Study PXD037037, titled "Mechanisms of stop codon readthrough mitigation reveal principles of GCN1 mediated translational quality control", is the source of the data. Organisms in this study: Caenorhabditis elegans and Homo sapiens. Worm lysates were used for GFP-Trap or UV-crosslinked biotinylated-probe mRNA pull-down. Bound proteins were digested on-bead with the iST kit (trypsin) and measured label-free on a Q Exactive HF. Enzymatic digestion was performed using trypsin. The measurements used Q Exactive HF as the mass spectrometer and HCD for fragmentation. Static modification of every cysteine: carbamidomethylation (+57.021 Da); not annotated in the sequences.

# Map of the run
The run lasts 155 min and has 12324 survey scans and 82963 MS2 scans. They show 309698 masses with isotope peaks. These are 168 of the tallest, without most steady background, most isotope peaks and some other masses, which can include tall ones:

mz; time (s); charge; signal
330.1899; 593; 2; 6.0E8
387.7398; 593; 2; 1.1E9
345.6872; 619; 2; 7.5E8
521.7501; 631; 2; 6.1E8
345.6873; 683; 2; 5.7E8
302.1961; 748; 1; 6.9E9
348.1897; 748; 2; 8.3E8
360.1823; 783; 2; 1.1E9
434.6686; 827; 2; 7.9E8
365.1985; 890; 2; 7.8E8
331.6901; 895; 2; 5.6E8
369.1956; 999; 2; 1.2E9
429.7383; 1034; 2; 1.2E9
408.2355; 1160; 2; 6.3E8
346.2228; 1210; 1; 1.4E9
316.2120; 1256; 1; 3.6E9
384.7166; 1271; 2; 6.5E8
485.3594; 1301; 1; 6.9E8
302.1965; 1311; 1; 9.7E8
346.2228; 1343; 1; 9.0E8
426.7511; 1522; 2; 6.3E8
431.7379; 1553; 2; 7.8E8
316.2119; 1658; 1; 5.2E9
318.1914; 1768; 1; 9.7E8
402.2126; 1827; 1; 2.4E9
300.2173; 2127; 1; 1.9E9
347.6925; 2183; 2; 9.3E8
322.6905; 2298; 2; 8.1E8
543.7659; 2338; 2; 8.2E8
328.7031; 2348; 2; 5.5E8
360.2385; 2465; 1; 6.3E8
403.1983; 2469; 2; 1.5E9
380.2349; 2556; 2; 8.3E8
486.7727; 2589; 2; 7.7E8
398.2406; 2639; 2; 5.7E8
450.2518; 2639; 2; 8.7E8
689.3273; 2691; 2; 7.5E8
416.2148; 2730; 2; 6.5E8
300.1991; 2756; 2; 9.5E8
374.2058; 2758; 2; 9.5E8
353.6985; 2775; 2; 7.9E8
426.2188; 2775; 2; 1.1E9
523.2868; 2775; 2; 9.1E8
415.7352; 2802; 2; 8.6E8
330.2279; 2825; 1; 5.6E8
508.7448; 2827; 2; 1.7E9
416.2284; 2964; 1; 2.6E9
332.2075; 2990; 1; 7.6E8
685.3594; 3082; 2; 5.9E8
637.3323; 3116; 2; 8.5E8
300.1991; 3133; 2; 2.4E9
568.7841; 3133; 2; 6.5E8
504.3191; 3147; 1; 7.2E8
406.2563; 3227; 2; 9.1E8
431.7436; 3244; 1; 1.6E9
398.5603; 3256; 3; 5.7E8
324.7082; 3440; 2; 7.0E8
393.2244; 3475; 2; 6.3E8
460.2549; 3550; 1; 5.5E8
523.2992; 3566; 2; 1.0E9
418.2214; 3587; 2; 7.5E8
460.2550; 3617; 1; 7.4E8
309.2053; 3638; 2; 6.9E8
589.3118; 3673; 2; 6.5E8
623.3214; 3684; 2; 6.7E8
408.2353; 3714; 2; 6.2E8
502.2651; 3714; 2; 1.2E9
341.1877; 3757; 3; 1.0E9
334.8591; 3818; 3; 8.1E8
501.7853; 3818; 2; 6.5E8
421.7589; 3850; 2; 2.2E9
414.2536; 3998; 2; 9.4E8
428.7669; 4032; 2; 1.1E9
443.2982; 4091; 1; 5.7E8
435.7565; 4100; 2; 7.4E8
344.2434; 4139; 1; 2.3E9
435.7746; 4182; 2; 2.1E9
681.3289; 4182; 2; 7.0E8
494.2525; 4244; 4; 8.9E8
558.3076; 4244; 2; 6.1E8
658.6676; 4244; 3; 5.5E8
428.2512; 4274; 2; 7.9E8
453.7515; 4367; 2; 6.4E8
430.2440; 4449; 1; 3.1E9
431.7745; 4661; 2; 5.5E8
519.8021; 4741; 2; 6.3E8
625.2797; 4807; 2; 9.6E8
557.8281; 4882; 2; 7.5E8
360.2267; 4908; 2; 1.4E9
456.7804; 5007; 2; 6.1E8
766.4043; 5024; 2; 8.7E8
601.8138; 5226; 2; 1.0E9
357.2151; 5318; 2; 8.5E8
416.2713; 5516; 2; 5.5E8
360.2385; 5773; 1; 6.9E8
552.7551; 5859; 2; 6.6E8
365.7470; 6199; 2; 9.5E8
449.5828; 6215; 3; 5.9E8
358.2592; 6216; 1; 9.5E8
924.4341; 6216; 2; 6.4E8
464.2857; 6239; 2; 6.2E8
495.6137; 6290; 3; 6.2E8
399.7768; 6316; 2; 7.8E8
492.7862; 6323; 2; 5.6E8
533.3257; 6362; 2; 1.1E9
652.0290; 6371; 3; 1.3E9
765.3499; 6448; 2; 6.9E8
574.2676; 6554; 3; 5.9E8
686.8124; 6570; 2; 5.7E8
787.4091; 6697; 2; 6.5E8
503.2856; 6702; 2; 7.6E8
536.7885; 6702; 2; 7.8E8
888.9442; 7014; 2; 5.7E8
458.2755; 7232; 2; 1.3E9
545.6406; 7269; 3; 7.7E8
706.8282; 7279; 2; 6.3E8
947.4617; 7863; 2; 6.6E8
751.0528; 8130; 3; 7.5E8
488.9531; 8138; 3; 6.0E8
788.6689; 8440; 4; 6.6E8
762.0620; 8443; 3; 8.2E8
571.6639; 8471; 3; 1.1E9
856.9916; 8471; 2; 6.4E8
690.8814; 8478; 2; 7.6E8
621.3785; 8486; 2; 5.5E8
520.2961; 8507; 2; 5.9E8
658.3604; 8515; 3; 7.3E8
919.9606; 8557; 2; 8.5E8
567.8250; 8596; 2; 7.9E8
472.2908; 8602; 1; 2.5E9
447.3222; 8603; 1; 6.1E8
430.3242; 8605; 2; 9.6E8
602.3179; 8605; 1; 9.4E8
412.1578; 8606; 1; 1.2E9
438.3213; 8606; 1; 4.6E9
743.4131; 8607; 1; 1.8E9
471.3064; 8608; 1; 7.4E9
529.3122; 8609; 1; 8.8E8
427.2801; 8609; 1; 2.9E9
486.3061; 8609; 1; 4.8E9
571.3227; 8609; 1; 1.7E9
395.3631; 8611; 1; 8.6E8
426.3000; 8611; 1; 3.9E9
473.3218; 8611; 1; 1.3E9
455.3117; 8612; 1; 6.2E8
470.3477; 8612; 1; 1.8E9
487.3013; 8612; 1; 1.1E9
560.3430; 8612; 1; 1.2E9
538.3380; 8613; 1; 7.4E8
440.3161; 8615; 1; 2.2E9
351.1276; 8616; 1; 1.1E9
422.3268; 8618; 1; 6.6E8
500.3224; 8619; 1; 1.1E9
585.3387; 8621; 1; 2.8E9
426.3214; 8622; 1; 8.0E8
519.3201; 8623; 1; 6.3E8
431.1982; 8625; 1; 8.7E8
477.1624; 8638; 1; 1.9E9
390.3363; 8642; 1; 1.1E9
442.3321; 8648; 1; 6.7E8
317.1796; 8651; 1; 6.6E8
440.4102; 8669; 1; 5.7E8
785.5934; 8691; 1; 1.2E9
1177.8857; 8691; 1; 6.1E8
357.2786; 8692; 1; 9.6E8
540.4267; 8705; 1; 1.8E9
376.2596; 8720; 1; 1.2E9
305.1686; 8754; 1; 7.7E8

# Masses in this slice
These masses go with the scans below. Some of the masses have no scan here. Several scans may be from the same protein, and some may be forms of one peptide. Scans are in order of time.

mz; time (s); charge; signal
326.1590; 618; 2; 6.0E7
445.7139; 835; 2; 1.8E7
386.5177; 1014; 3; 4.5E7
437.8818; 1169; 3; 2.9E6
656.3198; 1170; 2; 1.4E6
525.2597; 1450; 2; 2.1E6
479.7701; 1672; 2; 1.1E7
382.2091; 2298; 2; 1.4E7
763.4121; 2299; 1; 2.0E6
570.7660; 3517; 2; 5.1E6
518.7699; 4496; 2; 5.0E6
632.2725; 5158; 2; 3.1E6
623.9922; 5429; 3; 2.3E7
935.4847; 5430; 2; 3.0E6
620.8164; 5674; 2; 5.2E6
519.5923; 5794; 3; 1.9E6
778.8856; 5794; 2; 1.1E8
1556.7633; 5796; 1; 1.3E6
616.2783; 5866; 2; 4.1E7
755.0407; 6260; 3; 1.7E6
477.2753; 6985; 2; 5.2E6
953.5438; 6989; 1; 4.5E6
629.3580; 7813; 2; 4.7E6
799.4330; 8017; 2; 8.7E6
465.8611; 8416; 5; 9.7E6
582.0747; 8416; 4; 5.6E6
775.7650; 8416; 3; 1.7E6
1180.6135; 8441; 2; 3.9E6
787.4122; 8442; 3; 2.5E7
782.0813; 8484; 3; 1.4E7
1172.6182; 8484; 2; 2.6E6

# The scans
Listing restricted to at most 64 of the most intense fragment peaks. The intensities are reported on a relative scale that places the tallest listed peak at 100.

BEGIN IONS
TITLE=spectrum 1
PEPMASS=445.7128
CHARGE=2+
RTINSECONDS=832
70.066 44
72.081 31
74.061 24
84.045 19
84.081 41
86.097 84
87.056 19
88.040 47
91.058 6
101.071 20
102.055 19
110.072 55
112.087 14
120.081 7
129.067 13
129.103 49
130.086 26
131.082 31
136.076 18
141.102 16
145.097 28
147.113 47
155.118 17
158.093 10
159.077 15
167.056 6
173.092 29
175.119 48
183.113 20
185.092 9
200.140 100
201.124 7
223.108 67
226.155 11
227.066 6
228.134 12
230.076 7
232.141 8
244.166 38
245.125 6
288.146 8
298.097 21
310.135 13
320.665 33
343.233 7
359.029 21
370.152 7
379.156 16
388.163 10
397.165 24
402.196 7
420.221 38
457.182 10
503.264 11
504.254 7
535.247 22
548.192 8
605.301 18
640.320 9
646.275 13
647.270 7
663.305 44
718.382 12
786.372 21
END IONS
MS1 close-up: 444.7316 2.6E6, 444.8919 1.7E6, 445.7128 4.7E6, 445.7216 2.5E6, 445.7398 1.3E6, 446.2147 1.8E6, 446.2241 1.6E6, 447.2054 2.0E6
Annotation: [(147.113, "y(1) +K"), (244.166, "y(2) +P"), (343.233, "y(3) +V"), (503.264, "y(4) +C"), (640.320, "y(5) +H"), (320.665, "y(5)(2+)"), (402.196, "y(6)(2+) +Y"), (388.163, "b(3) +SYH"), (548.192, "b(4) +C"), (129.103, "y(1)-H2O"), (130.086, "y(1)-NH3"), (226.155, "y(2)-H2O"), (370.152, "b(3)-H2O"), (223.108, "a(2)"), (397.165, "internal HCV"), (70.066, "imm. P"), (72.081, "imm. V"), (84.081, "imm. K-NH3"), (110.072, "imm. H"), (136.076, "imm. Y")]
Candidate: SYHCVPK [0.99]

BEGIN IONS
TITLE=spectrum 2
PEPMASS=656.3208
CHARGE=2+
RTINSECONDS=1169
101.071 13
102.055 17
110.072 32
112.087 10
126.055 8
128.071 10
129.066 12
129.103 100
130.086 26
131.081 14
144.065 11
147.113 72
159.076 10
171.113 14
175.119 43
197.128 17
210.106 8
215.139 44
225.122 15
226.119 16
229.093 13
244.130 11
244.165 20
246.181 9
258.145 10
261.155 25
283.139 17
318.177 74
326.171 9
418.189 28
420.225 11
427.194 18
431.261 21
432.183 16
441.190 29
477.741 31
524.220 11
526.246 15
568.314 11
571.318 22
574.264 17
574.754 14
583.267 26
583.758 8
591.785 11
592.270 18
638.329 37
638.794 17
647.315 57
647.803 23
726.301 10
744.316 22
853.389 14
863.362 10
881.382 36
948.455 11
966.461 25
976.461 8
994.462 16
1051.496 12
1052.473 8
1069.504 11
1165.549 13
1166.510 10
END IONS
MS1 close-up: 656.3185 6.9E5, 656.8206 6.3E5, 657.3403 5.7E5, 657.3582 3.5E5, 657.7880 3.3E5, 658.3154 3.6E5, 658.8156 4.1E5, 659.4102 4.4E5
Annotation: [(147.113, "y(1) +K"), (261.155, "y(2) +N"), (318.177, "y(3) +G"), (431.261, "y(4) +I"), (568.314, "y(5) +H"), (420.225, "y(7)(2+) +RD"), (477.741, "y(8)(2+) +D"), (1069.504, "y(9) +D"), (744.316, "b(6)"), (881.382, "b(7) +H"), (441.190, "b(7)(2+)"), (994.462, "b(8) +I"), (526.246, "b(9)(2+) +G"), (583.267, "b(10)(2+) +N"), (129.103, "y(1)-H2O"), (130.086, "y(1)-NH3"), (244.130, "y(2)-NH3"), (1052.473, "y(9)-NH3"), (1165.549, "y(10)-NH3"), (225.122, "b(2)-H2O"), (726.301, "b(6)-H2O"), (863.362, "b(7)-H2O"), (432.183, "b(7)-H2O(2+)"), (976.461, "b(8)-H2O"), (574.264, "b(10)-H2O(2+)"), (574.754, "b(10)-NH3(2+)"), (102.055, "a(1)"), (215.139, "a(2)"), (966.461, "a(8)"), (647.315, "parent-H2O(2+)"), (647.803, "parent-NH3(2+)"), (171.113, "internal IG"), (524.220, "internal DRDH"), (110.072, "imm. H"), (112.087, "imm. R-NH3")]
Candidate: ELDDRDHIGNK [0.99]

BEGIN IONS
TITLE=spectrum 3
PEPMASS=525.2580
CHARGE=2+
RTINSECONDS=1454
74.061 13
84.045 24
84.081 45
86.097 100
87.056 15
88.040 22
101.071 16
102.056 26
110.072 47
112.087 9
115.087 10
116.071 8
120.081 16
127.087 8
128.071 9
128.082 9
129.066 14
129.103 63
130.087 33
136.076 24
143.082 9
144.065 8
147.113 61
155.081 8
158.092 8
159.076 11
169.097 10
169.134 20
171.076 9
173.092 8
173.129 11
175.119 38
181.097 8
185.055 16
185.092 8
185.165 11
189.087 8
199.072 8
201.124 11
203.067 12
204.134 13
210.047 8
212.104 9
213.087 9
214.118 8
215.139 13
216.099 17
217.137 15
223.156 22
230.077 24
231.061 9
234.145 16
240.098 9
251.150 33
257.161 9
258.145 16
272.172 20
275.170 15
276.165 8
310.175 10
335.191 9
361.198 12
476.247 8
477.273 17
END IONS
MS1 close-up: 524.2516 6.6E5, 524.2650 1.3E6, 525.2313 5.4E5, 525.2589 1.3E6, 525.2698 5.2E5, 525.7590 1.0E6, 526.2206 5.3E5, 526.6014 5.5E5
Annotation: [(147.113, "y(1) +K"), (234.145, "y(2) +S"), (335.191, "y(3) +T"), (230.077, "b(2) +DN"), (129.103, "y(1)-H2O"), (130.087, "y(1)-NH3"), (88.040, "a(1)"), (74.061, "imm. T"), (84.045, "imm. E-H2O"), (84.081, "imm. K-NH3"), (86.097, "imm. L/I"), (87.056, "imm. N"), (102.056, "imm. E")]
Candidate: DNETIAATSK [0.50] or other [0.50]

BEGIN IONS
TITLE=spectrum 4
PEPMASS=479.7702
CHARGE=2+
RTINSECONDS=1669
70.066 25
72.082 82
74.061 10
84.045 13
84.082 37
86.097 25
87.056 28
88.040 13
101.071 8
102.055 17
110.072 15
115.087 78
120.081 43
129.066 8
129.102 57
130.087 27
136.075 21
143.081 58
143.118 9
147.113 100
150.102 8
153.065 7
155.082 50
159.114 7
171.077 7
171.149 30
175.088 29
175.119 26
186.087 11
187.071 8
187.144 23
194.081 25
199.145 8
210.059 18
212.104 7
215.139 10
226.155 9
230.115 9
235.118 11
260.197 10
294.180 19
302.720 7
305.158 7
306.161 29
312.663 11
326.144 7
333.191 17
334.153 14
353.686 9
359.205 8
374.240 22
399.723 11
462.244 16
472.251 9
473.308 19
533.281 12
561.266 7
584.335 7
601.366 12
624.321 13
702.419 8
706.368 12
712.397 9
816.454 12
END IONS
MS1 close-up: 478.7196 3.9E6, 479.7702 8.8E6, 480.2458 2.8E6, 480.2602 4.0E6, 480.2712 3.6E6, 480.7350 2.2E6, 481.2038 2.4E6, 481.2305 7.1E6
Annotation: [(147.113, "y(1) +K"), (260.197, "y(2) +I"), (374.240, "y(3) +N"), (473.308, "y(4) +V"), (601.366, "y(5) +Q"), (702.419, "y(6) +T"), (816.454, "y(7) +N"), (143.081, "b(2) +AA"), (129.102, "y(1)-H2O"), (130.087, "y(1)-NH3"), (584.335, "y(5)-NH3"), (399.723, "y(7)-H2O(2+)"), (115.087, "a(2)"), (72.082, "imm. V"), (74.061, "imm. T"), (84.045, "imm. Q-NH3"), (84.082, "imm. K-NH3"), (86.097, "imm. L/I"), (87.056, "imm. N"), (101.071, "imm. Q")]
Candidate: AANTQVNIK [0.99]

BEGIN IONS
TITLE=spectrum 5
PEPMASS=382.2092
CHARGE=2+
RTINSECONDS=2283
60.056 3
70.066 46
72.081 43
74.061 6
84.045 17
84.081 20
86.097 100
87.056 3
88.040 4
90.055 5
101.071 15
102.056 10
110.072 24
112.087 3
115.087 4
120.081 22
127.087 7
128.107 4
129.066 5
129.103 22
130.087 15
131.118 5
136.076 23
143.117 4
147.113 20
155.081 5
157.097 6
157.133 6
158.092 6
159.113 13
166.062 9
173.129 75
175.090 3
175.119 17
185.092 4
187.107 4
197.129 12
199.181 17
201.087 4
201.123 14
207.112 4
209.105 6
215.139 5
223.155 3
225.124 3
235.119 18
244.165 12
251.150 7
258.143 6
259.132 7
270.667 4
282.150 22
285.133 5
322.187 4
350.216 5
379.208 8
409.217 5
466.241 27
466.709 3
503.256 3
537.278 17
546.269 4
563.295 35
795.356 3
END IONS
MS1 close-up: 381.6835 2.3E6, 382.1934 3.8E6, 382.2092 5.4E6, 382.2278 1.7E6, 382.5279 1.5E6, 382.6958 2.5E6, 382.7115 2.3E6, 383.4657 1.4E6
Annotation: [(175.119, "y(1) +R"), (322.187, "y(2) +F"), (379.208, "y(3) +G"), (466.241, "y(4) +S"), (563.295, "y(5) +P"), (282.150, "y(5)(2+)"), (201.123, "b(2) +TV"), (158.092, "y(1)-NH3"), (546.269, "y(5)-NH3"), (74.061, "a(1)"), (173.129, "a(2)"), (70.066, "imm. P"), (72.081, "imm. V"), (112.087, "imm. R-NH3"), (120.081, "imm. F")]
Candidate: TVPSGFR [0.85] or other [0.15]

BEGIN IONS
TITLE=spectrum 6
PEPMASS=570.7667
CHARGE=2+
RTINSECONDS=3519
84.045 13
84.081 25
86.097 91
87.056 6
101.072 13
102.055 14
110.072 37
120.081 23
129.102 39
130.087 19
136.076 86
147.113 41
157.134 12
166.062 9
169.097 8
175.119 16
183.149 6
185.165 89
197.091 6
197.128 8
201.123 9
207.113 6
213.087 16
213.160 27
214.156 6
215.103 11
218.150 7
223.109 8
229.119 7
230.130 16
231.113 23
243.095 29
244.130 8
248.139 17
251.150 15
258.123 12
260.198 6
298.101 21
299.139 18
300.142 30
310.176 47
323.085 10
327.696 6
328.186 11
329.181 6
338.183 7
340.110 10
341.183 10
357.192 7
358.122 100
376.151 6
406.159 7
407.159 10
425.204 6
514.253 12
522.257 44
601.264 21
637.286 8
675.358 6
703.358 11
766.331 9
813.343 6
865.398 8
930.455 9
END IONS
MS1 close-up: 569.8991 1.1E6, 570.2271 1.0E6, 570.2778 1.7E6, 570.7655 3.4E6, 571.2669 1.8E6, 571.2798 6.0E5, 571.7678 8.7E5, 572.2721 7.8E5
Annotation: [(147.113, "y(1) +K"), (310.176, "y(2) +Y"), (425.204, "y(3) +D"), (522.257, "y(4) +P"), (637.286, "y(5) +D"), (766.331, "y(6) +E"), (865.398, "y(7) +V"), (129.102, "y(1)-H2O"), (130.087, "y(1)-NH3"), (258.123, "b(2)-H2O"), (357.192, "b(3)-H2O"), (601.264, "b(5)-H2O"), (813.343, "b(7)-H2O"), (101.072, "a(1)"), (248.139, "a(2)"), (376.151, "internal PDY"), (84.045, "imm. E-H2O"), (84.081, "imm. K-NH3"), (102.055, "imm. E"), (120.081, "imm. F"), (136.076, "imm. Y")]
Candidate: QFVEDPDYK [0.99]

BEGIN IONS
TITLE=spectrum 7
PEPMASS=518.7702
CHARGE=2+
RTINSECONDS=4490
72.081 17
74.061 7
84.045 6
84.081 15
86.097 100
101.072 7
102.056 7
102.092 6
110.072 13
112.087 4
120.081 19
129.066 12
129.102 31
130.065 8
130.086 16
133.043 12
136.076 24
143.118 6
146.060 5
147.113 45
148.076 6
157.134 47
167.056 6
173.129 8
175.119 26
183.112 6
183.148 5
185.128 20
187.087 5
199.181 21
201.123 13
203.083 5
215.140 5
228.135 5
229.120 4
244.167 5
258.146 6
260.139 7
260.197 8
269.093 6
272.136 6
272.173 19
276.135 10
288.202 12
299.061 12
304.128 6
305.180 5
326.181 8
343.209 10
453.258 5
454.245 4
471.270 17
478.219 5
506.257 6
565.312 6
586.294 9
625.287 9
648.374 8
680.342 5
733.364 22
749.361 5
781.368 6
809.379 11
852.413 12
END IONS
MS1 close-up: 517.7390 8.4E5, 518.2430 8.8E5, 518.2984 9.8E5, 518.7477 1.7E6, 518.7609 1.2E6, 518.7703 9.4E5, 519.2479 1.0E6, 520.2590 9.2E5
Annotation: [(147.113, "y(1) +K"), (478.219, "y(4) +SDE"), (625.287, "y(5) +F"), (781.368, "y(7) +GV"), (852.413, "y(8) +A"), (185.128, "b(2) +AL"), (129.102, "y(1)-H2O"), (130.086, "y(1)-NH3"), (258.146, "y(2)-H2O"), (157.134, "a(2)"), (228.135, "internal AGV"), (72.081, "imm. V"), (84.045, "imm. E-H2O"), (84.081, "imm. K-NH3"), (86.097, "imm. L/I"), (102.056, "imm. E"), (120.081, "imm. F")]
Candidate: ALAGVFSDEK [0.99]

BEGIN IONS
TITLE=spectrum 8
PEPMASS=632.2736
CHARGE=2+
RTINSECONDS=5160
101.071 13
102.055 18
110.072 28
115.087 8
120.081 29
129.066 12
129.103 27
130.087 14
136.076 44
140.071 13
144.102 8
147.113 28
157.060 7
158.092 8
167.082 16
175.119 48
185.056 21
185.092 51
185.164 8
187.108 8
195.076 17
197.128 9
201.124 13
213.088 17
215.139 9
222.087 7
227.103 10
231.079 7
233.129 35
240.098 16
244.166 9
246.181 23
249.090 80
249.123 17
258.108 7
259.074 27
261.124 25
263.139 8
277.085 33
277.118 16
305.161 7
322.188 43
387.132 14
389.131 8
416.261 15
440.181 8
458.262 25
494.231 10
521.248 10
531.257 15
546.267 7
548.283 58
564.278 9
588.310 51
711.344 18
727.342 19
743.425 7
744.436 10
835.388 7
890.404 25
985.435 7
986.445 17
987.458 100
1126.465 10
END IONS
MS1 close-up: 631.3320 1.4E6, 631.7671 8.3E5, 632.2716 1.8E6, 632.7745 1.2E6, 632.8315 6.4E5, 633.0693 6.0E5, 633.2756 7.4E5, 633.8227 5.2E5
Annotation: [(175.119, "y(1) +R"), (322.188, "y(2) +F"), (564.278, "y(4) +P[Oxidation]E"), (727.342, "y(5) +Y"), (890.404, "y(6) +Y"), (987.458, "y(7) +P"), (494.231, "y(7)(2+)"), (277.085, "b(2) +M[Oxidation]E"), (158.092, "y(1)-NH3"), (305.161, "y(2)-NH3"), (546.267, "y(4)-H2O"), (213.088, "b(2)-CH4SO"), (259.074, "b(2)-H2O"), (249.090, "a(2)"), (440.181, "internal YYP[Oxidation]"), (102.055, "imm. E"), (120.081, "imm. F"), (136.076, "imm. Y")]
Candidate: M[Oxidation]EPYYP[Oxidation]EFR [0.45] or M[Oxidation]EP[Oxidation]YYPEFR [0.10] or other [0.45]
These differ only in where the modification sits.

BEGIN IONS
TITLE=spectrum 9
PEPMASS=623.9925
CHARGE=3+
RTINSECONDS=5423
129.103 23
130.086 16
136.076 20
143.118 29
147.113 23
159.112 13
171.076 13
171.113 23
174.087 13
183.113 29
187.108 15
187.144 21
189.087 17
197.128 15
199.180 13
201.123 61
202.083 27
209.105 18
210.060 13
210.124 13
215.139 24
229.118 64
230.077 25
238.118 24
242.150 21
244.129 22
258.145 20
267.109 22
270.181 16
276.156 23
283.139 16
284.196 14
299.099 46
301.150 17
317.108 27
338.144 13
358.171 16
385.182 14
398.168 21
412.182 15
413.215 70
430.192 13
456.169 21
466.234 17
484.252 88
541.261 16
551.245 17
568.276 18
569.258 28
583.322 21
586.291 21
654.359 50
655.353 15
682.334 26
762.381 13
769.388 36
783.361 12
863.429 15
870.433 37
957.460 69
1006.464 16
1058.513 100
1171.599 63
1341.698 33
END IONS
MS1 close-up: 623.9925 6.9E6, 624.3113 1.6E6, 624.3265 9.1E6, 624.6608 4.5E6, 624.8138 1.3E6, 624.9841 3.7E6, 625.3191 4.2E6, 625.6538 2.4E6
Annotation: [(147.113, "y(1) +K"), (276.156, "y(2) +E"), (413.215, "y(3) +H"), (484.252, "y(4) +A"), (583.322, "y(5) +V"), (654.359, "y(6) +A"), (769.388, "y(7) +D"), (870.433, "y(8) +T"), (957.460, "y(9) +S"), (1058.513, "y(10) +T"), (1171.599, "y(11) +I"), (1341.698, "y(13) +GI"), (229.118, "b(2) +ID"), (430.192, "b(4) +NS"), (129.103, "y(1)-H2O"), (130.086, "y(1)-NH3"), (258.145, "y(2)-H2O"), (412.182, "b(4)-H2O"), (568.276, "b(6)-H2O"), (569.258, "b(6)-NH3"), (201.123, "a(2)"), (143.118, "internal GI-CO"), (159.112, "internal SV-CO"), (171.076, "internal TS-H2O"), (171.113, "internal GI"), (174.087, "internal NS-CO"), (187.108, "internal SV"), (187.144, "internal IT-CO"), (189.087, "internal TS"), (197.128, "internal IT-H2O"), (202.083, "internal NS"), (209.105, "internal AH"), (215.139, "internal IT"), (230.077, "internal DN"), (242.150, "internal AVA"), (244.129, "internal SVG"), (267.109, "internal HE"), (270.181, "internal VGI"), (283.139, "internal NSV-H2O"), (284.196, "internal GII"), (299.099, "internal DNS-H2O"), (301.150, "internal NSV"), (317.108, "internal DNS"), (338.144, "internal AHE"), (358.171, "internal NSVG")]
Candidate: IDNSVGIITSTDAVAHEK [0.99]

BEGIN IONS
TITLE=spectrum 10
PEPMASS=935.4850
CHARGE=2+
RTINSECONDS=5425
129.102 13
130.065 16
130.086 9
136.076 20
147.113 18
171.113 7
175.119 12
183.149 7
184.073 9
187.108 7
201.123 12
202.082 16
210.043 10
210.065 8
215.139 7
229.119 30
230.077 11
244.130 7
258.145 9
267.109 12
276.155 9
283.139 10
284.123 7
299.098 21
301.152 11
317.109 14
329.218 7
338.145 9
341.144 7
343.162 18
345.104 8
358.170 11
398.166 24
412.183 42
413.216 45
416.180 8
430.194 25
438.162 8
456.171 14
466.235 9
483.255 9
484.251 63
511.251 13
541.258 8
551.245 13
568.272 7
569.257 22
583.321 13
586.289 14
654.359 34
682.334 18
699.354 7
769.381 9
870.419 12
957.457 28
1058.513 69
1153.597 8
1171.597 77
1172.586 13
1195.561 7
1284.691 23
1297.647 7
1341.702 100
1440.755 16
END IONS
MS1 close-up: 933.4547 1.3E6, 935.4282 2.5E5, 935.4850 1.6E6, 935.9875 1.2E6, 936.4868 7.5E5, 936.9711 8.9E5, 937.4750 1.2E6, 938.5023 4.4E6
Same neutral mass as scan 9, at another charge and at about the same time. The peaks in common include that scan's y(4), y(5), y(6), y(7), y(9), y(10), y(11) and y(13).
Annotation: [(147.113, "y(1) +K"), (276.155, "y(2) +E"), (413.216, "y(3) +H"), (484.251, "y(4) +A"), (583.321, "y(5) +V"), (654.359, "y(6) +A"), (769.381, "y(7) +D"), (957.457, "y(9) +ST"), (1058.513, "y(10) +T"), (1171.597, "y(11) +I"), (1284.691, "y(12) +I"), (1341.702, "y(13) +G"), (1440.755, "y(14) +V"), (229.119, "b(2) +ID"), (343.162, "b(3) +N"), (430.194, "b(4) +S"), (586.289, "b(6) +VG"), (129.102, "y(1)-H2O"), (130.086, "y(1)-NH3"), (258.145, "y(2)-H2O"), (466.235, "y(4)-H2O"), (1153.597, "y(11)-H2O"), (412.183, "b(4)-H2O"), (511.251, "b(5)-H2O"), (568.272, "b(6)-H2O"), (569.257, "b(6)-NH3"), (682.334, "b(7)-NH3"), (201.123, "a(2)"), (171.113, "internal GI"), (184.073, "internal NS-H2O"), (187.108, "internal SV"), (202.082, "internal NS"), (215.139, "internal IT"), (230.077, "internal DN"), (244.130, "internal SVG"), (267.109, "internal HE"), (283.139, "internal NSV-H2O"), (299.098, "internal DNS-H2O"), (301.152, "internal NSV"), (317.109, "internal DNS"), (338.145, "internal AHE"), (358.170, "internal NSVG"), (416.180, "internal DNSV")]
Candidate: IDNSVGIITSTDAVAHEK [0.99]

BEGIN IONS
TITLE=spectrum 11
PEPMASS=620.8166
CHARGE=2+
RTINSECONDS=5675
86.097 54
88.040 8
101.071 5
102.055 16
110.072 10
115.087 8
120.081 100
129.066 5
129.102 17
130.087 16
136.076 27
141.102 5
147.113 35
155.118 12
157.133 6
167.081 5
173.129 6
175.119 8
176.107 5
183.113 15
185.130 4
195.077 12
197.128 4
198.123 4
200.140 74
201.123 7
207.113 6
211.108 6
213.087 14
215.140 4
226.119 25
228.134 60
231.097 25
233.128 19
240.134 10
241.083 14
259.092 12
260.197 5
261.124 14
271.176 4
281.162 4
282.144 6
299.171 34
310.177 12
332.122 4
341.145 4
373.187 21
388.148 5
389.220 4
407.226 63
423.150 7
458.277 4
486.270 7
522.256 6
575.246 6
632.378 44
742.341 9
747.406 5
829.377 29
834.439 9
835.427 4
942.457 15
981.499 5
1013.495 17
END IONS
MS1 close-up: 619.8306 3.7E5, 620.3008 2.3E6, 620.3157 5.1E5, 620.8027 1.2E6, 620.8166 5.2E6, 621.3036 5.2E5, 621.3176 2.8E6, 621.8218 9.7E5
Annotation: [(147.113, "y(1) +K"), (310.177, "y(2) +Y"), (407.226, "y(3) +P"), (522.256, "y(4) +D"), (742.341, "y(6) +GY"), (829.377, "y(7) +S"), (942.457, "y(8) +I"), (1013.495, "y(9) +A"), (228.134, "b(2) +NL"), (299.171, "b(3) +A"), (129.102, "y(1)-H2O"), (130.087, "y(1)-NH3"), (389.220, "y(3)-H2O"), (211.108, "b(2)-NH3"), (281.162, "b(3)-H2O"), (282.144, "b(3)-NH3"), (200.140, "a(2)"), (271.176, "a(3)"), (157.133, "internal LA-CO"), (173.129, "internal IS-CO"), (183.113, "internal IS-H2O"), (185.130, "internal LA"), (201.123, "internal IS"), (213.087, "internal DP"), (233.128, "internal PY-CO"), (261.124, "internal PY"), (423.150, "internal SGYD"), (86.097, "imm. L/I"), (88.040, "imm. D"), (136.076, "imm. Y")]
Candidate: NLAISGYDPYK [0.99]

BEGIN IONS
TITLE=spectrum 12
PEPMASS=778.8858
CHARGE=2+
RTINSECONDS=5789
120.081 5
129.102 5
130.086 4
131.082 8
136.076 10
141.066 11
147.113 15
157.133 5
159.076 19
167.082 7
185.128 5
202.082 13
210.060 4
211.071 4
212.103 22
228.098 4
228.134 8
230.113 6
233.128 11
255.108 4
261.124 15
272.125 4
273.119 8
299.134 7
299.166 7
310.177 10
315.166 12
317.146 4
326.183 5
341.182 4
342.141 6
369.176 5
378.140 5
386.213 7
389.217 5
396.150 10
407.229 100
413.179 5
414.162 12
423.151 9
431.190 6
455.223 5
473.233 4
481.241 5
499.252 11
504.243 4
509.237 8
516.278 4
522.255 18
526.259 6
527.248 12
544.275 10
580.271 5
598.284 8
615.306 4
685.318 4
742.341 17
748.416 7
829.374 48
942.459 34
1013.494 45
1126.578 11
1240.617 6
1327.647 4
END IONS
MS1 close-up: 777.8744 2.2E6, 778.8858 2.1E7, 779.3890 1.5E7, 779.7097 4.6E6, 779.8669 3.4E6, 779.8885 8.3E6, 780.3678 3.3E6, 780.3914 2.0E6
Relative to scan 11, the neutral mass is about 316.14 Da heavier. Shared peaks include scan 11's y(1), y(2), y(3), y(4), y(6), y(7), y(8) and y(9). Moved by the same mass: that scan's b(2) to 544.275 (b(6) here), b(3) to 615.306 (b(7) here).
Annotation: [(147.113, "y(1) +K"), (310.177, "y(2) +Y"), (407.229, "y(3) +P"), (522.255, "y(4) +D"), (685.318, "y(5) +Y"), (742.341, "y(6) +G"), (829.374, "y(7) +S"), (942.459, "y(8) +I"), (1013.494, "y(9) +A"), (1126.578, "y(10) +L"), (1240.617, "y(11) +N"), (1327.647, "y(12) +S"), (159.076, "b(2) +AS"), (230.113, "b(3) +A"), (317.146, "b(4) +S"), (431.190, "b(5) +N"), (544.275, "b(6) +L"), (615.306, "b(7) +A"), (129.102, "y(1)-H2O"), (130.086, "y(1)-NH3"), (389.217, "y(3)-H2O"), (504.243, "y(4)-H2O"), (141.066, "b(2)-H2O"), (212.103, "b(3)-H2O"), (299.134, "b(4)-H2O"), (413.179, "b(5)-H2O"), (414.162, "b(5)-NH3"), (526.259, "b(6)-H2O"), (527.248, "b(6)-NH3"), (598.284, "b(7)-NH3"), (131.082, "a(2)"), (516.278, "a(6)"), (157.133, "internal LA-CO"), (185.128, "internal LA"), (202.082, "internal SN"), (228.134, "internal NL"), (233.128, "internal PY-CO"), (255.108, "internal ASN-H2O"), (261.124, "internal PY"), (273.119, "internal ASN"), (315.166, "internal SNL"), (423.151, "internal SGYD"), (136.076, "imm. Y")]
Candidate: ASASNLAISGYDPYK [0.99]

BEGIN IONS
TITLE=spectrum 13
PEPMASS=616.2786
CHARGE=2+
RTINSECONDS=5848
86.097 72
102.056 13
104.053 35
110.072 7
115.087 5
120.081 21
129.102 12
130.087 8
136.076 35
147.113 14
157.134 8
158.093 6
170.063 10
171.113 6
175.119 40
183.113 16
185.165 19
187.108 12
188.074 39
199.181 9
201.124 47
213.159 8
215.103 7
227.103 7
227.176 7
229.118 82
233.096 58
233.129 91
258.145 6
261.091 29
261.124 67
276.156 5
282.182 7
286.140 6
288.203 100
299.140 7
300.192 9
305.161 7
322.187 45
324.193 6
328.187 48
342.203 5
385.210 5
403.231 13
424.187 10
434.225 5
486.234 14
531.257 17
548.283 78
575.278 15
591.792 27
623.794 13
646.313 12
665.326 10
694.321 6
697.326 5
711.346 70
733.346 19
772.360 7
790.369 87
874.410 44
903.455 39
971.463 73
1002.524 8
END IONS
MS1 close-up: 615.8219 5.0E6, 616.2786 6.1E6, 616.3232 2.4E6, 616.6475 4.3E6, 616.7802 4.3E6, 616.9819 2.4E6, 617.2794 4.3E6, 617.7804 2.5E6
Annotation: [(175.119, "y(1) +R"), (322.187, "y(2) +F"), (548.283, "y(4) +PE"), (711.346, "y(5) +Y"), (874.410, "y(6) +Y"), (971.463, "y(7) +P"), (486.234, "y(7)(2+)"), (261.091, "b(2) +ME"), (158.093, "y(1)-NH3"), (305.161, "y(2)-NH3"), (531.257, "y(4)-NH3"), (694.321, "y(5)-NH3"), (233.096, "a(2)"), (424.187, "internal PYY"), (102.056, "imm. E"), (104.053, "imm. M"), (120.081, "imm. F"), (136.076, "imm. Y")]
Candidate: MEPYYPEFR [0.99]

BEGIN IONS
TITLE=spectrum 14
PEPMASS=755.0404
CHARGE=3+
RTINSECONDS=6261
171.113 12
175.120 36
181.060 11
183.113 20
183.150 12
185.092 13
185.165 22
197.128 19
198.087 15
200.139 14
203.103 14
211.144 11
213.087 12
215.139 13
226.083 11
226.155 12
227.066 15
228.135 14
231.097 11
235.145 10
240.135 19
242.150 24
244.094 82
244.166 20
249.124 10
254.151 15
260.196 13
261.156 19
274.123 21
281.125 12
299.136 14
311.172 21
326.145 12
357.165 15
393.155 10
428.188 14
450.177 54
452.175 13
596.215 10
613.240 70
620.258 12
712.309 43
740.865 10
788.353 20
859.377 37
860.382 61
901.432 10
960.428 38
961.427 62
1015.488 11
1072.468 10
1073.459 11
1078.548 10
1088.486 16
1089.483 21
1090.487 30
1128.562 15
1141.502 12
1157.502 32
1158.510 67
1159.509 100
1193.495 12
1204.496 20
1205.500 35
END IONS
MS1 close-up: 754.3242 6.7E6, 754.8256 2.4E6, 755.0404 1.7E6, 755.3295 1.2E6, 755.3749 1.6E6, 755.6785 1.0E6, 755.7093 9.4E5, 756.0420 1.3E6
Annotation: [(261.156, "y(2) +NK"), (244.094, "b(2) +DQ"), (226.083, "b(2)-H2O"), (227.066, "b(2)-NH3")]
Candidate: DQITTTEVNM[Oxidation]SHIVNFGVNK [0.60] or other [0.40]

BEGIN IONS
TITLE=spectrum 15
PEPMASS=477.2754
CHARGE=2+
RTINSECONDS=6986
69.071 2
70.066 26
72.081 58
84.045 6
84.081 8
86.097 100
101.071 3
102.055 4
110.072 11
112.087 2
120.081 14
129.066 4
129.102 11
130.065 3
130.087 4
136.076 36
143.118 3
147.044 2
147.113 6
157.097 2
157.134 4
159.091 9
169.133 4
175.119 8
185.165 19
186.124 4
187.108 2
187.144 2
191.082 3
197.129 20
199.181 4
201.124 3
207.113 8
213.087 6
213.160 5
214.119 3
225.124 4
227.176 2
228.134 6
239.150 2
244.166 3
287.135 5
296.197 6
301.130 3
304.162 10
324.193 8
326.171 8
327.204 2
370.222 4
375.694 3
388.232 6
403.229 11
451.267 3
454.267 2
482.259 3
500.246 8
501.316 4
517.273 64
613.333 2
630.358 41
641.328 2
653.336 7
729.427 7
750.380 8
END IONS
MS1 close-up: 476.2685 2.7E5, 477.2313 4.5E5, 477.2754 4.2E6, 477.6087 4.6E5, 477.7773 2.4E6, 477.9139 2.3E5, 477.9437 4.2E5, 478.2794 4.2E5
Annotation: [(304.162, "y(2) +RE"), (403.229, "y(3) +V"), (517.273, "y(4) +N"), (630.358, "y(5) +I"), (729.427, "y(6) +V"), (225.124, "b(2) +[Gln->pyro-Glu]-QI"), (324.193, "b(3) +V"), (287.135, "y(2)-NH3"), (500.246, "y(4)-NH3"), (613.333, "y(5)-NH3"), (207.113, "b(2)-H2O"), (84.045, "a(1)"), (197.129, "a(2)"), (296.197, "a(3)"), (185.165, "internal IV-CO"), (186.124, "internal NV-CO"), (213.160, "internal IV"), (214.119, "internal NV"), (228.134, "internal IN"), (327.204, "internal VIN"), (370.222, "internal NVR"), (72.081, "imm. V"), (86.097, "imm. L/I"), (101.071, "imm. Q"), (102.055, "imm. E"), (112.087, "imm. R-NH3")]
Candidate: [Gln->pyro-Glu]-QIVINVRE [0.99]

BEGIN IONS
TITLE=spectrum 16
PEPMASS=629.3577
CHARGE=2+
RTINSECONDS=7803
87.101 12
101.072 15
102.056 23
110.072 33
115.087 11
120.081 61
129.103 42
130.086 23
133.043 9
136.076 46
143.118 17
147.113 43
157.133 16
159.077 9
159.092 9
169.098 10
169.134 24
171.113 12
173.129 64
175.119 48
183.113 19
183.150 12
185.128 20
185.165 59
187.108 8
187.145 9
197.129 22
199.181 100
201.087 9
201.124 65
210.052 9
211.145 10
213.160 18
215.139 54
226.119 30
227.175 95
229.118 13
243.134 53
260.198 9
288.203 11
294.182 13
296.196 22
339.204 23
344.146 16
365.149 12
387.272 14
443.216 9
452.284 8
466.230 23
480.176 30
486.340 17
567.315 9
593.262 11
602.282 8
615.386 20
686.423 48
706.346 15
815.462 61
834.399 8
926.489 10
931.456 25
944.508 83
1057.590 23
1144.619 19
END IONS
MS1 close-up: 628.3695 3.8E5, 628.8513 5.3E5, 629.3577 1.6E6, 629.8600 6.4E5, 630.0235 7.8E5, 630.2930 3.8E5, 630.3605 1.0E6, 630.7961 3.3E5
Annotation: [(175.119, "y(1) +R"), (288.203, "y(2) +L"), (387.272, "y(3) +V"), (486.340, "y(4) +V"), (615.386, "y(5) +E"), (686.423, "y(6) +A"), (815.462, "y(7) +E"), (944.508, "y(8) +E"), (1057.590, "y(9) +I"), (1144.619, "y(10) +S"), (201.124, "b(2) +LS"), (926.489, "y(8)-H2O"), (183.113, "b(2)-H2O"), (296.196, "b(3)-H2O"), (173.129, "a(2)"), (443.216, "internal IEEA"), (102.056, "imm. E")]
Candidate: LSIEEAEVVLR [0.99]

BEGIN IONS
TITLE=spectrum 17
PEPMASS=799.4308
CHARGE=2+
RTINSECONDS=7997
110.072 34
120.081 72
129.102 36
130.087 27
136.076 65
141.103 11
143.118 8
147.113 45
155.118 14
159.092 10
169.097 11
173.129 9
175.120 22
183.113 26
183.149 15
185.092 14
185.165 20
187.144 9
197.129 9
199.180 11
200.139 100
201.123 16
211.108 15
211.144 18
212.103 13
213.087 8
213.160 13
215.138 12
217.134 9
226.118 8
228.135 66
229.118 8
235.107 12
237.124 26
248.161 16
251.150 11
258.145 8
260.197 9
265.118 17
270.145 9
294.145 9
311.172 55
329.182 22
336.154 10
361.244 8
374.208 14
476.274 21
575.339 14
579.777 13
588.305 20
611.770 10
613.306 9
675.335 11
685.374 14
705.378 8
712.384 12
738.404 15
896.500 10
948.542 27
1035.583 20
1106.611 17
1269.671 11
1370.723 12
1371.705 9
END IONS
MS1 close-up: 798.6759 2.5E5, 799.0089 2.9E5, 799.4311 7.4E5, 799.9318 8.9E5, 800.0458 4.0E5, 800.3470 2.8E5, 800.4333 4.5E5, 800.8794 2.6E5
Annotation: [(147.113, "y(1) +K"), (248.161, "y(2) +T"), (361.244, "y(3) +I"), (476.274, "y(4) +D"), (575.339, "y(5) +V"), (738.404, "y(6) +Y"), (948.542, "y(8) +PL"), (1035.583, "y(9) +S"), (1106.611, "y(10) +A"), (1269.671, "y(11) +Y"), (1370.723, "y(12) +T"), (228.135, "b(2) +NL"), (329.182, "b(3) +T"), (129.102, "y(1)-H2O"), (130.087, "y(1)-NH3"), (211.108, "b(2)-NH3"), (311.172, "b(3)-H2O"), (200.139, "a(2)"), (183.149, "internal PL-CO"), (185.092, "internal SP"), (187.144, "internal LT-CO"), (197.129, "internal LT-H2O"), (201.123, "internal DI-CO"), (211.144, "internal PL"), (215.138, "internal LT"), (229.118, "internal DI"), (235.107, "internal YA"), (237.124, "internal TY-CO"), (265.118, "internal TY"), (336.154, "internal TYA"), (374.208, "internal PLY"), (588.305, "internal PLYVD"), (136.076, "imm. Y")]
Candidate: NLTYASPLYVDITK [0.98]

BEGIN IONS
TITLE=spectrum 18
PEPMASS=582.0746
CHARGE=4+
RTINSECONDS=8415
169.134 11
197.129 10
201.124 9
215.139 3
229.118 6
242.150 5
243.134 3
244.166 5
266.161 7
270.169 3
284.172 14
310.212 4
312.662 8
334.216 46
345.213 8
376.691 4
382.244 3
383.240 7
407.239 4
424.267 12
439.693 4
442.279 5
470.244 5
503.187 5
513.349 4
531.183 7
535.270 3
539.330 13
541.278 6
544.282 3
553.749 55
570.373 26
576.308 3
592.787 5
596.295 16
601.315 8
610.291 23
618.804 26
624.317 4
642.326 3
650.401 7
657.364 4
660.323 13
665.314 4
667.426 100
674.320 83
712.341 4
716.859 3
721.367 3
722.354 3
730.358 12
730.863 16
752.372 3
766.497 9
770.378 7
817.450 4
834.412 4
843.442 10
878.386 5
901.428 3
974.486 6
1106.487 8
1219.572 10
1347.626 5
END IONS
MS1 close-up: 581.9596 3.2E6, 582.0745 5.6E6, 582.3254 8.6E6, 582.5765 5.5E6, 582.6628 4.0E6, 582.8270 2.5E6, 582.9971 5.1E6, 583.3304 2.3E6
Annotation: [(244.166, "y(2) +PK"), (513.349, "y(4) +IR"), (570.373, "y(5) +G"), (667.426, "y(6) +P"), (334.216, "y(6)(2+)"), (766.497, "y(7) +V"), (531.183, "b(4)"), (878.386, "b(7) +PLH"), (439.693, "b(7)(2+)"), (1106.487, "b(9) +LD"), (553.749, "b(9)(2+)"), (1219.572, "b(10) +I"), (610.291, "b(10)(2+)"), (1347.626, "b(11) +Q"), (674.320, "b(11)(2+)"), (730.863, "b(12)(2+) +L"), (383.240, "y(3)-NH3"), (650.401, "y(6)-NH3"), (665.314, "b(11)-H2O(2+)"), (722.354, "b(12)-NH3(2+)"), (503.187, "a(4)"), (169.134, "internal VP-CO"), (197.129, "internal VP"), (201.124, "internal LD-CO"), (229.118, "internal LD"), (242.150, "internal IQ"), (424.267, "internal PGIR")]
Candidate: YDDHPLHLDIQLVVPGIRPK [0.99]

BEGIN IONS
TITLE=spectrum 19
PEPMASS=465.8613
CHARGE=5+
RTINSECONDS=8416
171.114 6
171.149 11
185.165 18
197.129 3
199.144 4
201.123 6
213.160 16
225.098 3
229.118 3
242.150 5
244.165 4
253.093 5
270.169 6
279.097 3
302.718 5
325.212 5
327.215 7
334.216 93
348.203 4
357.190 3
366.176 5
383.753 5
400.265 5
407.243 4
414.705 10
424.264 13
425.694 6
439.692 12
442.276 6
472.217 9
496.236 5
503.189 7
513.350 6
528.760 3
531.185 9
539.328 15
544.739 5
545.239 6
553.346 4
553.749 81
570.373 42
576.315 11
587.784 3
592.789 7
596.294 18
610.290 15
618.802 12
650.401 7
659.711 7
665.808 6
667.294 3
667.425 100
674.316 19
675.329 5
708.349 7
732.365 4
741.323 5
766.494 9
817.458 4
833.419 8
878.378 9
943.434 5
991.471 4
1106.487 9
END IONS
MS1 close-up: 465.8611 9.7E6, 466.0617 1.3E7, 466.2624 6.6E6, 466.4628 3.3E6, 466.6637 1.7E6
The same neutral mass as scan 18, at another charge and at about the same time. Shared peaks include scan 18's b(10)(2+), b(11)(2+), y(2), y(4), y(5), y(6), y(6)(2+) and y(7).
Annotation: [(244.165, "y(2) +PK"), (400.265, "y(3) +R"), (513.350, "y(4) +I"), (570.373, "y(5) +G"), (667.425, "y(6) +P"), (334.216, "y(6)(2+)"), (766.494, "y(7) +V"), (383.753, "y(7)(2+)"), (279.097, "b(2) +YD"), (531.185, "b(4) +DH"), (741.323, "b(6) +PL"), (878.378, "b(7) +H"), (439.692, "b(7)(2+)"), (991.471, "b(8) +L"), (496.236, "b(8)(2+)"), (1106.487, "b(9) +D"), (553.749, "b(9)(2+)"), (610.290, "b(10)(2+) +I"), (674.316, "b(11)(2+) +Q"), (553.346, "y(5)-NH3"), (650.401, "y(6)-NH3"), (544.739, "b(9)-H2O(2+)"), (665.808, "b(11)-NH3(2+)"), (503.189, "a(4)"), (171.114, "internal GI"), (171.149, "internal VV-CO"), (185.165, "internal LV-CO"), (197.129, "internal VP"), (199.144, "internal VV"), (201.123, "internal LD-CO"), (213.160, "internal LV"), (225.098, "internal DH-CO"), (229.118, "internal LD"), (242.150, "internal IQ"), (253.093, "internal DH"), (327.215, "internal GIR"), (348.203, "internal HPL"), (366.176, "internal HLD"), (424.264, "internal PGIR"), (576.315, "internal PLHLD"), (545.239, "b(9)-H2O(2+) M+1")]
Candidate: YDDHPLHLDIQLVVPGIRPK [0.99]

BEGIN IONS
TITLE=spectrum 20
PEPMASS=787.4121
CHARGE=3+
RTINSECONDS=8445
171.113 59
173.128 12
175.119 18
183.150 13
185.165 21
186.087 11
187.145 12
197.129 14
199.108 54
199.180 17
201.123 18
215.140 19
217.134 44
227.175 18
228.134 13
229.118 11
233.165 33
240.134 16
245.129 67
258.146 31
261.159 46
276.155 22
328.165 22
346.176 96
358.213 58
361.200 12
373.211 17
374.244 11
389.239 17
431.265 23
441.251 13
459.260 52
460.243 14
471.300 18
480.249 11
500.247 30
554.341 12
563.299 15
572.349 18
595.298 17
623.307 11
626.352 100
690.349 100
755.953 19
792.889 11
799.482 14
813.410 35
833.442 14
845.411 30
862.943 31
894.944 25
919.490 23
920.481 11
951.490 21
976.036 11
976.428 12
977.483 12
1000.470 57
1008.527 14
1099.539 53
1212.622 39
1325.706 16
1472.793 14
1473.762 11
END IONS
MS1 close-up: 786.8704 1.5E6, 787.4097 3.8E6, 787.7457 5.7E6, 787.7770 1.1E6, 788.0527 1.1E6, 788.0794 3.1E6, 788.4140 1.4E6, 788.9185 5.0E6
Annotation: [(276.155, "y(2) +EK"), (389.239, "y(3) +L"), (690.349, "y(6) +PGM[Oxidation]"), (595.298, "y(10)(2+)"), (845.411, "y(15)(2+)"), (894.944, "y(16)(2+) +V"), (951.490, "y(17)(2+) +L"), (199.108, "b(2) +TP"), (346.176, "b(3) +F"), (459.260, "b(4) +L"), (572.349, "b(5) +L"), (258.146, "y(2)-H2O"), (626.352, "y(6)-CH4SO"), (563.299, "y(10)-CH4SO(2+)"), (813.410, "y(15)-CH4SO(2+)"), (862.943, "y(16)-CH4SO(2+)"), (919.490, "y(17)-CH4SO(2+)"), (328.165, "b(3)-H2O"), (441.251, "b(4)-H2O"), (977.483, "b(18)-H2O(2+)"), (171.113, "a(2)"), (431.265, "a(4)"), (358.213, "internal PFL"), (374.244, "internal FLL"), (471.300, "internal PFLL"), (500.247, "internal DLRD")]
Candidate: TPFLLVGTQVDLRDDPGM[Oxidation]LEK [0.90]

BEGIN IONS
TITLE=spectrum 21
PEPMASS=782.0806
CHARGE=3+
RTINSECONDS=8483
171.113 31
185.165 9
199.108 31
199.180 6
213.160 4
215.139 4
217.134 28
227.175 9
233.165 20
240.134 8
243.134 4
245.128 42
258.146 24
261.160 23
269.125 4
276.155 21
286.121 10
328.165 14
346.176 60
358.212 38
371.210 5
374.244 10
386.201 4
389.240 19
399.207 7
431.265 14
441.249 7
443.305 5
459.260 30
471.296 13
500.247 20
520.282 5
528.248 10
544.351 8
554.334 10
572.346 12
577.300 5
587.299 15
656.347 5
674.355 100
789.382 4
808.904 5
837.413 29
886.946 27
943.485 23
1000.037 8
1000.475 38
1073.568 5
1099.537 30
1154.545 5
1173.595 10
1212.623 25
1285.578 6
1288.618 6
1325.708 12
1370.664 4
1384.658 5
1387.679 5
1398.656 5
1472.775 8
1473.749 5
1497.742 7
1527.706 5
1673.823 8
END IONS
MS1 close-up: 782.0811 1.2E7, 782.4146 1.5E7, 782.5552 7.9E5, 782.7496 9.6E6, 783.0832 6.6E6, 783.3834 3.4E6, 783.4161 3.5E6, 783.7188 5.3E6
Relative to scan 20, the neutral mass is about 15.99 Da lighter. Shared peaks include scan 20's b(2), b(3), b(4), b(5), y(2) and y(3). Moved by the same mass, divided by the ion's charge: scan 20's y(6) to 674.355, y(10)(2+) to 587.299, y(15)(2+) to 837.413, y(16)(2+) to 886.946, y(17)(2+) to 943.485.
Annotation: [(276.155, "y(2) +EK"), (389.240, "y(3) +L"), (520.282, "y(4) +M"), (577.300, "y(5) +G"), (674.355, "y(6) +P"), (789.382, "y(7) +D"), (1173.595, "y(10) +LRD"), (587.299, "y(10)(2+)"), (1288.618, "y(11) +D"), (1387.679, "y(12) +V"), (808.904, "y(14)(2+) +TQ"), (1673.823, "y(15) +G"), (837.413, "y(15)(2+)"), (886.946, "y(16)(2+) +V"), (943.485, "y(17)(2+) +L"), (1000.037, "y(18)(2+) +L"), (1073.568, "y(19)(2+) +F"), (199.108, "b(2) +TP"), (346.176, "b(3) +F"), (459.260, "b(4) +L"), (572.346, "b(5) +L"), (258.146, "y(2)-H2O"), (656.347, "y(6)-H2O"), (1370.664, "y(12)-NH3"), (1497.742, "y(13)-H2O"), (328.165, "b(3)-H2O"), (441.249, "b(4)-H2O"), (554.334, "b(5)-H2O"), (171.113, "a(2)"), (431.265, "a(4)"), (544.351, "a(5)"), (185.165, "internal LV-CO"), (199.180, "internal LL-CO"), (213.160, "internal LV"), (215.139, "internal LE-CO"), (217.134, "internal PF-CO"), (227.175, "internal LL"), (233.165, "internal FL-CO"), (243.134, "internal LE"), (245.128, "internal PF"), (261.160, "internal FL"), (286.121, "internal PGM"), (358.212, "internal PFL"), (374.244, "internal FLL"), (386.201, "internal VGTQ"), (399.207, "internal PGML"), (471.296, "internal PFLL"), (500.247, "internal DLRD"), (528.248, "internal PGMLE")]
Candidate: TPFLLVGTQVDLRDDPGMLEK [0.99]

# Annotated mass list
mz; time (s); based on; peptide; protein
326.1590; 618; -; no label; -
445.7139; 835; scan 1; SYHCVPK; gfi-1
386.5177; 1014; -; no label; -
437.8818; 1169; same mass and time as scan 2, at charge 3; ELDDRDHIGNK; rpb-2
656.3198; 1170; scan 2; ELDDRDHIGNK; rpb-2
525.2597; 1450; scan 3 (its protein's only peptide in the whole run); DNETIAATSK (uncertain); hpo-11, if the peptide is right (rests on one peptide)
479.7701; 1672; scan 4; AANTQVNIK; CS domain-containing protein (Q9GUE9)
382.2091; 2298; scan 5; TVPSGFR; gfi-1
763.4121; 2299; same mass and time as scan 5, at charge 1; TVPSGFR; gfi-1
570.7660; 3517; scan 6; QFVEDPDYK; cpf-1
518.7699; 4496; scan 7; ALAGVFSDEK; mrpl-44
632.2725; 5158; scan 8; M[Oxidation]EPYYP[Oxidation]EFR (only a guess); gfi-1, if the peptide is right
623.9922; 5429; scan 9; IDNSVGIITSTDAVAHEK; vha-19
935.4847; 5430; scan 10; IDNSVGIITSTDAVAHEK; vha-19
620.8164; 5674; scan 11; NLAISGYDPYK; vha-19
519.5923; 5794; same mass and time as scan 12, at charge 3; ASASNLAISGYDPYK; vha-19
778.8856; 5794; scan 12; ASASNLAISGYDPYK; vha-19
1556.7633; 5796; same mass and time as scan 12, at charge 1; ASASNLAISGYDPYK; vha-19
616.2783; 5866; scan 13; MEPYYPEFR; gfi-1
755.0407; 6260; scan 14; DQITTTEVNM[Oxidation]SHIVNFGVNK (uncertain); pfd-3, if the peptide is right
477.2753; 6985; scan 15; [Gln->pyro-Glu]-QIVINVRE; vha-19
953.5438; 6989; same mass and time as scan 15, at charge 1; [Gln->pyro-Glu]-QIVINVRE; vha-19
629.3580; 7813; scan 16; LSIEEAEVVLR; pfd-3
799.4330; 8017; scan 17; NLTYASPLYVDITK; rpb-2
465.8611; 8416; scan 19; YDDHPLHLDIQLVVPGIRPK; CS domain-containing protein (Q9GUE9)
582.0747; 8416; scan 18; YDDHPLHLDIQLVVPGIRPK; CS domain-containing protein (Q9GUE9)
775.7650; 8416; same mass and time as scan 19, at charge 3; YDDHPLHLDIQLVVPGIRPK; CS domain-containing protein (Q9GUE9)
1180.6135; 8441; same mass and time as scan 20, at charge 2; TPFLLVGTQVDLRDDPGM[Oxidation]LEK; cdc-42
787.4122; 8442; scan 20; TPFLLVGTQVDLRDDPGM[Oxidation]LEK; cdc-42
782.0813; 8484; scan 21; TPFLLVGTQVDLRDDPGMLEK; cdc-42
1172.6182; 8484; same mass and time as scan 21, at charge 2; TPFLLVGTQVDLRDDPGMLEK; cdc-42

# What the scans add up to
- Scans 1, 5 and 13: 3 peptides of ET module (gfi-1, Q94246). These scans cover residues 1162-1170, 1485-1491 and 1909-1915 of its 2153 residues. Scan 8 may belong here too.
- Scans 2 and 17: 2 peptides of DNA-directed RNA polymerase II subunit RPB2 (rpb-2, Q10578). These scans cover residues 124-137 and 387-397 of its 1193 residues.
- Scans 4, 18 and 19: 2 peptides of CS domain-containing protein (CELE_Y73B6BL.27, Q9GUE9). These scans cover residues 24-43 and 48-56 of its 131 residues.
- Scans 9, 10, 11, 12 and 15: 4 peptides of V-type proton ATPase subunit S1 (vha-19, Q9TYW1). These scans cover residues 136-153, 305-319 and 444-451 of its 451 residues.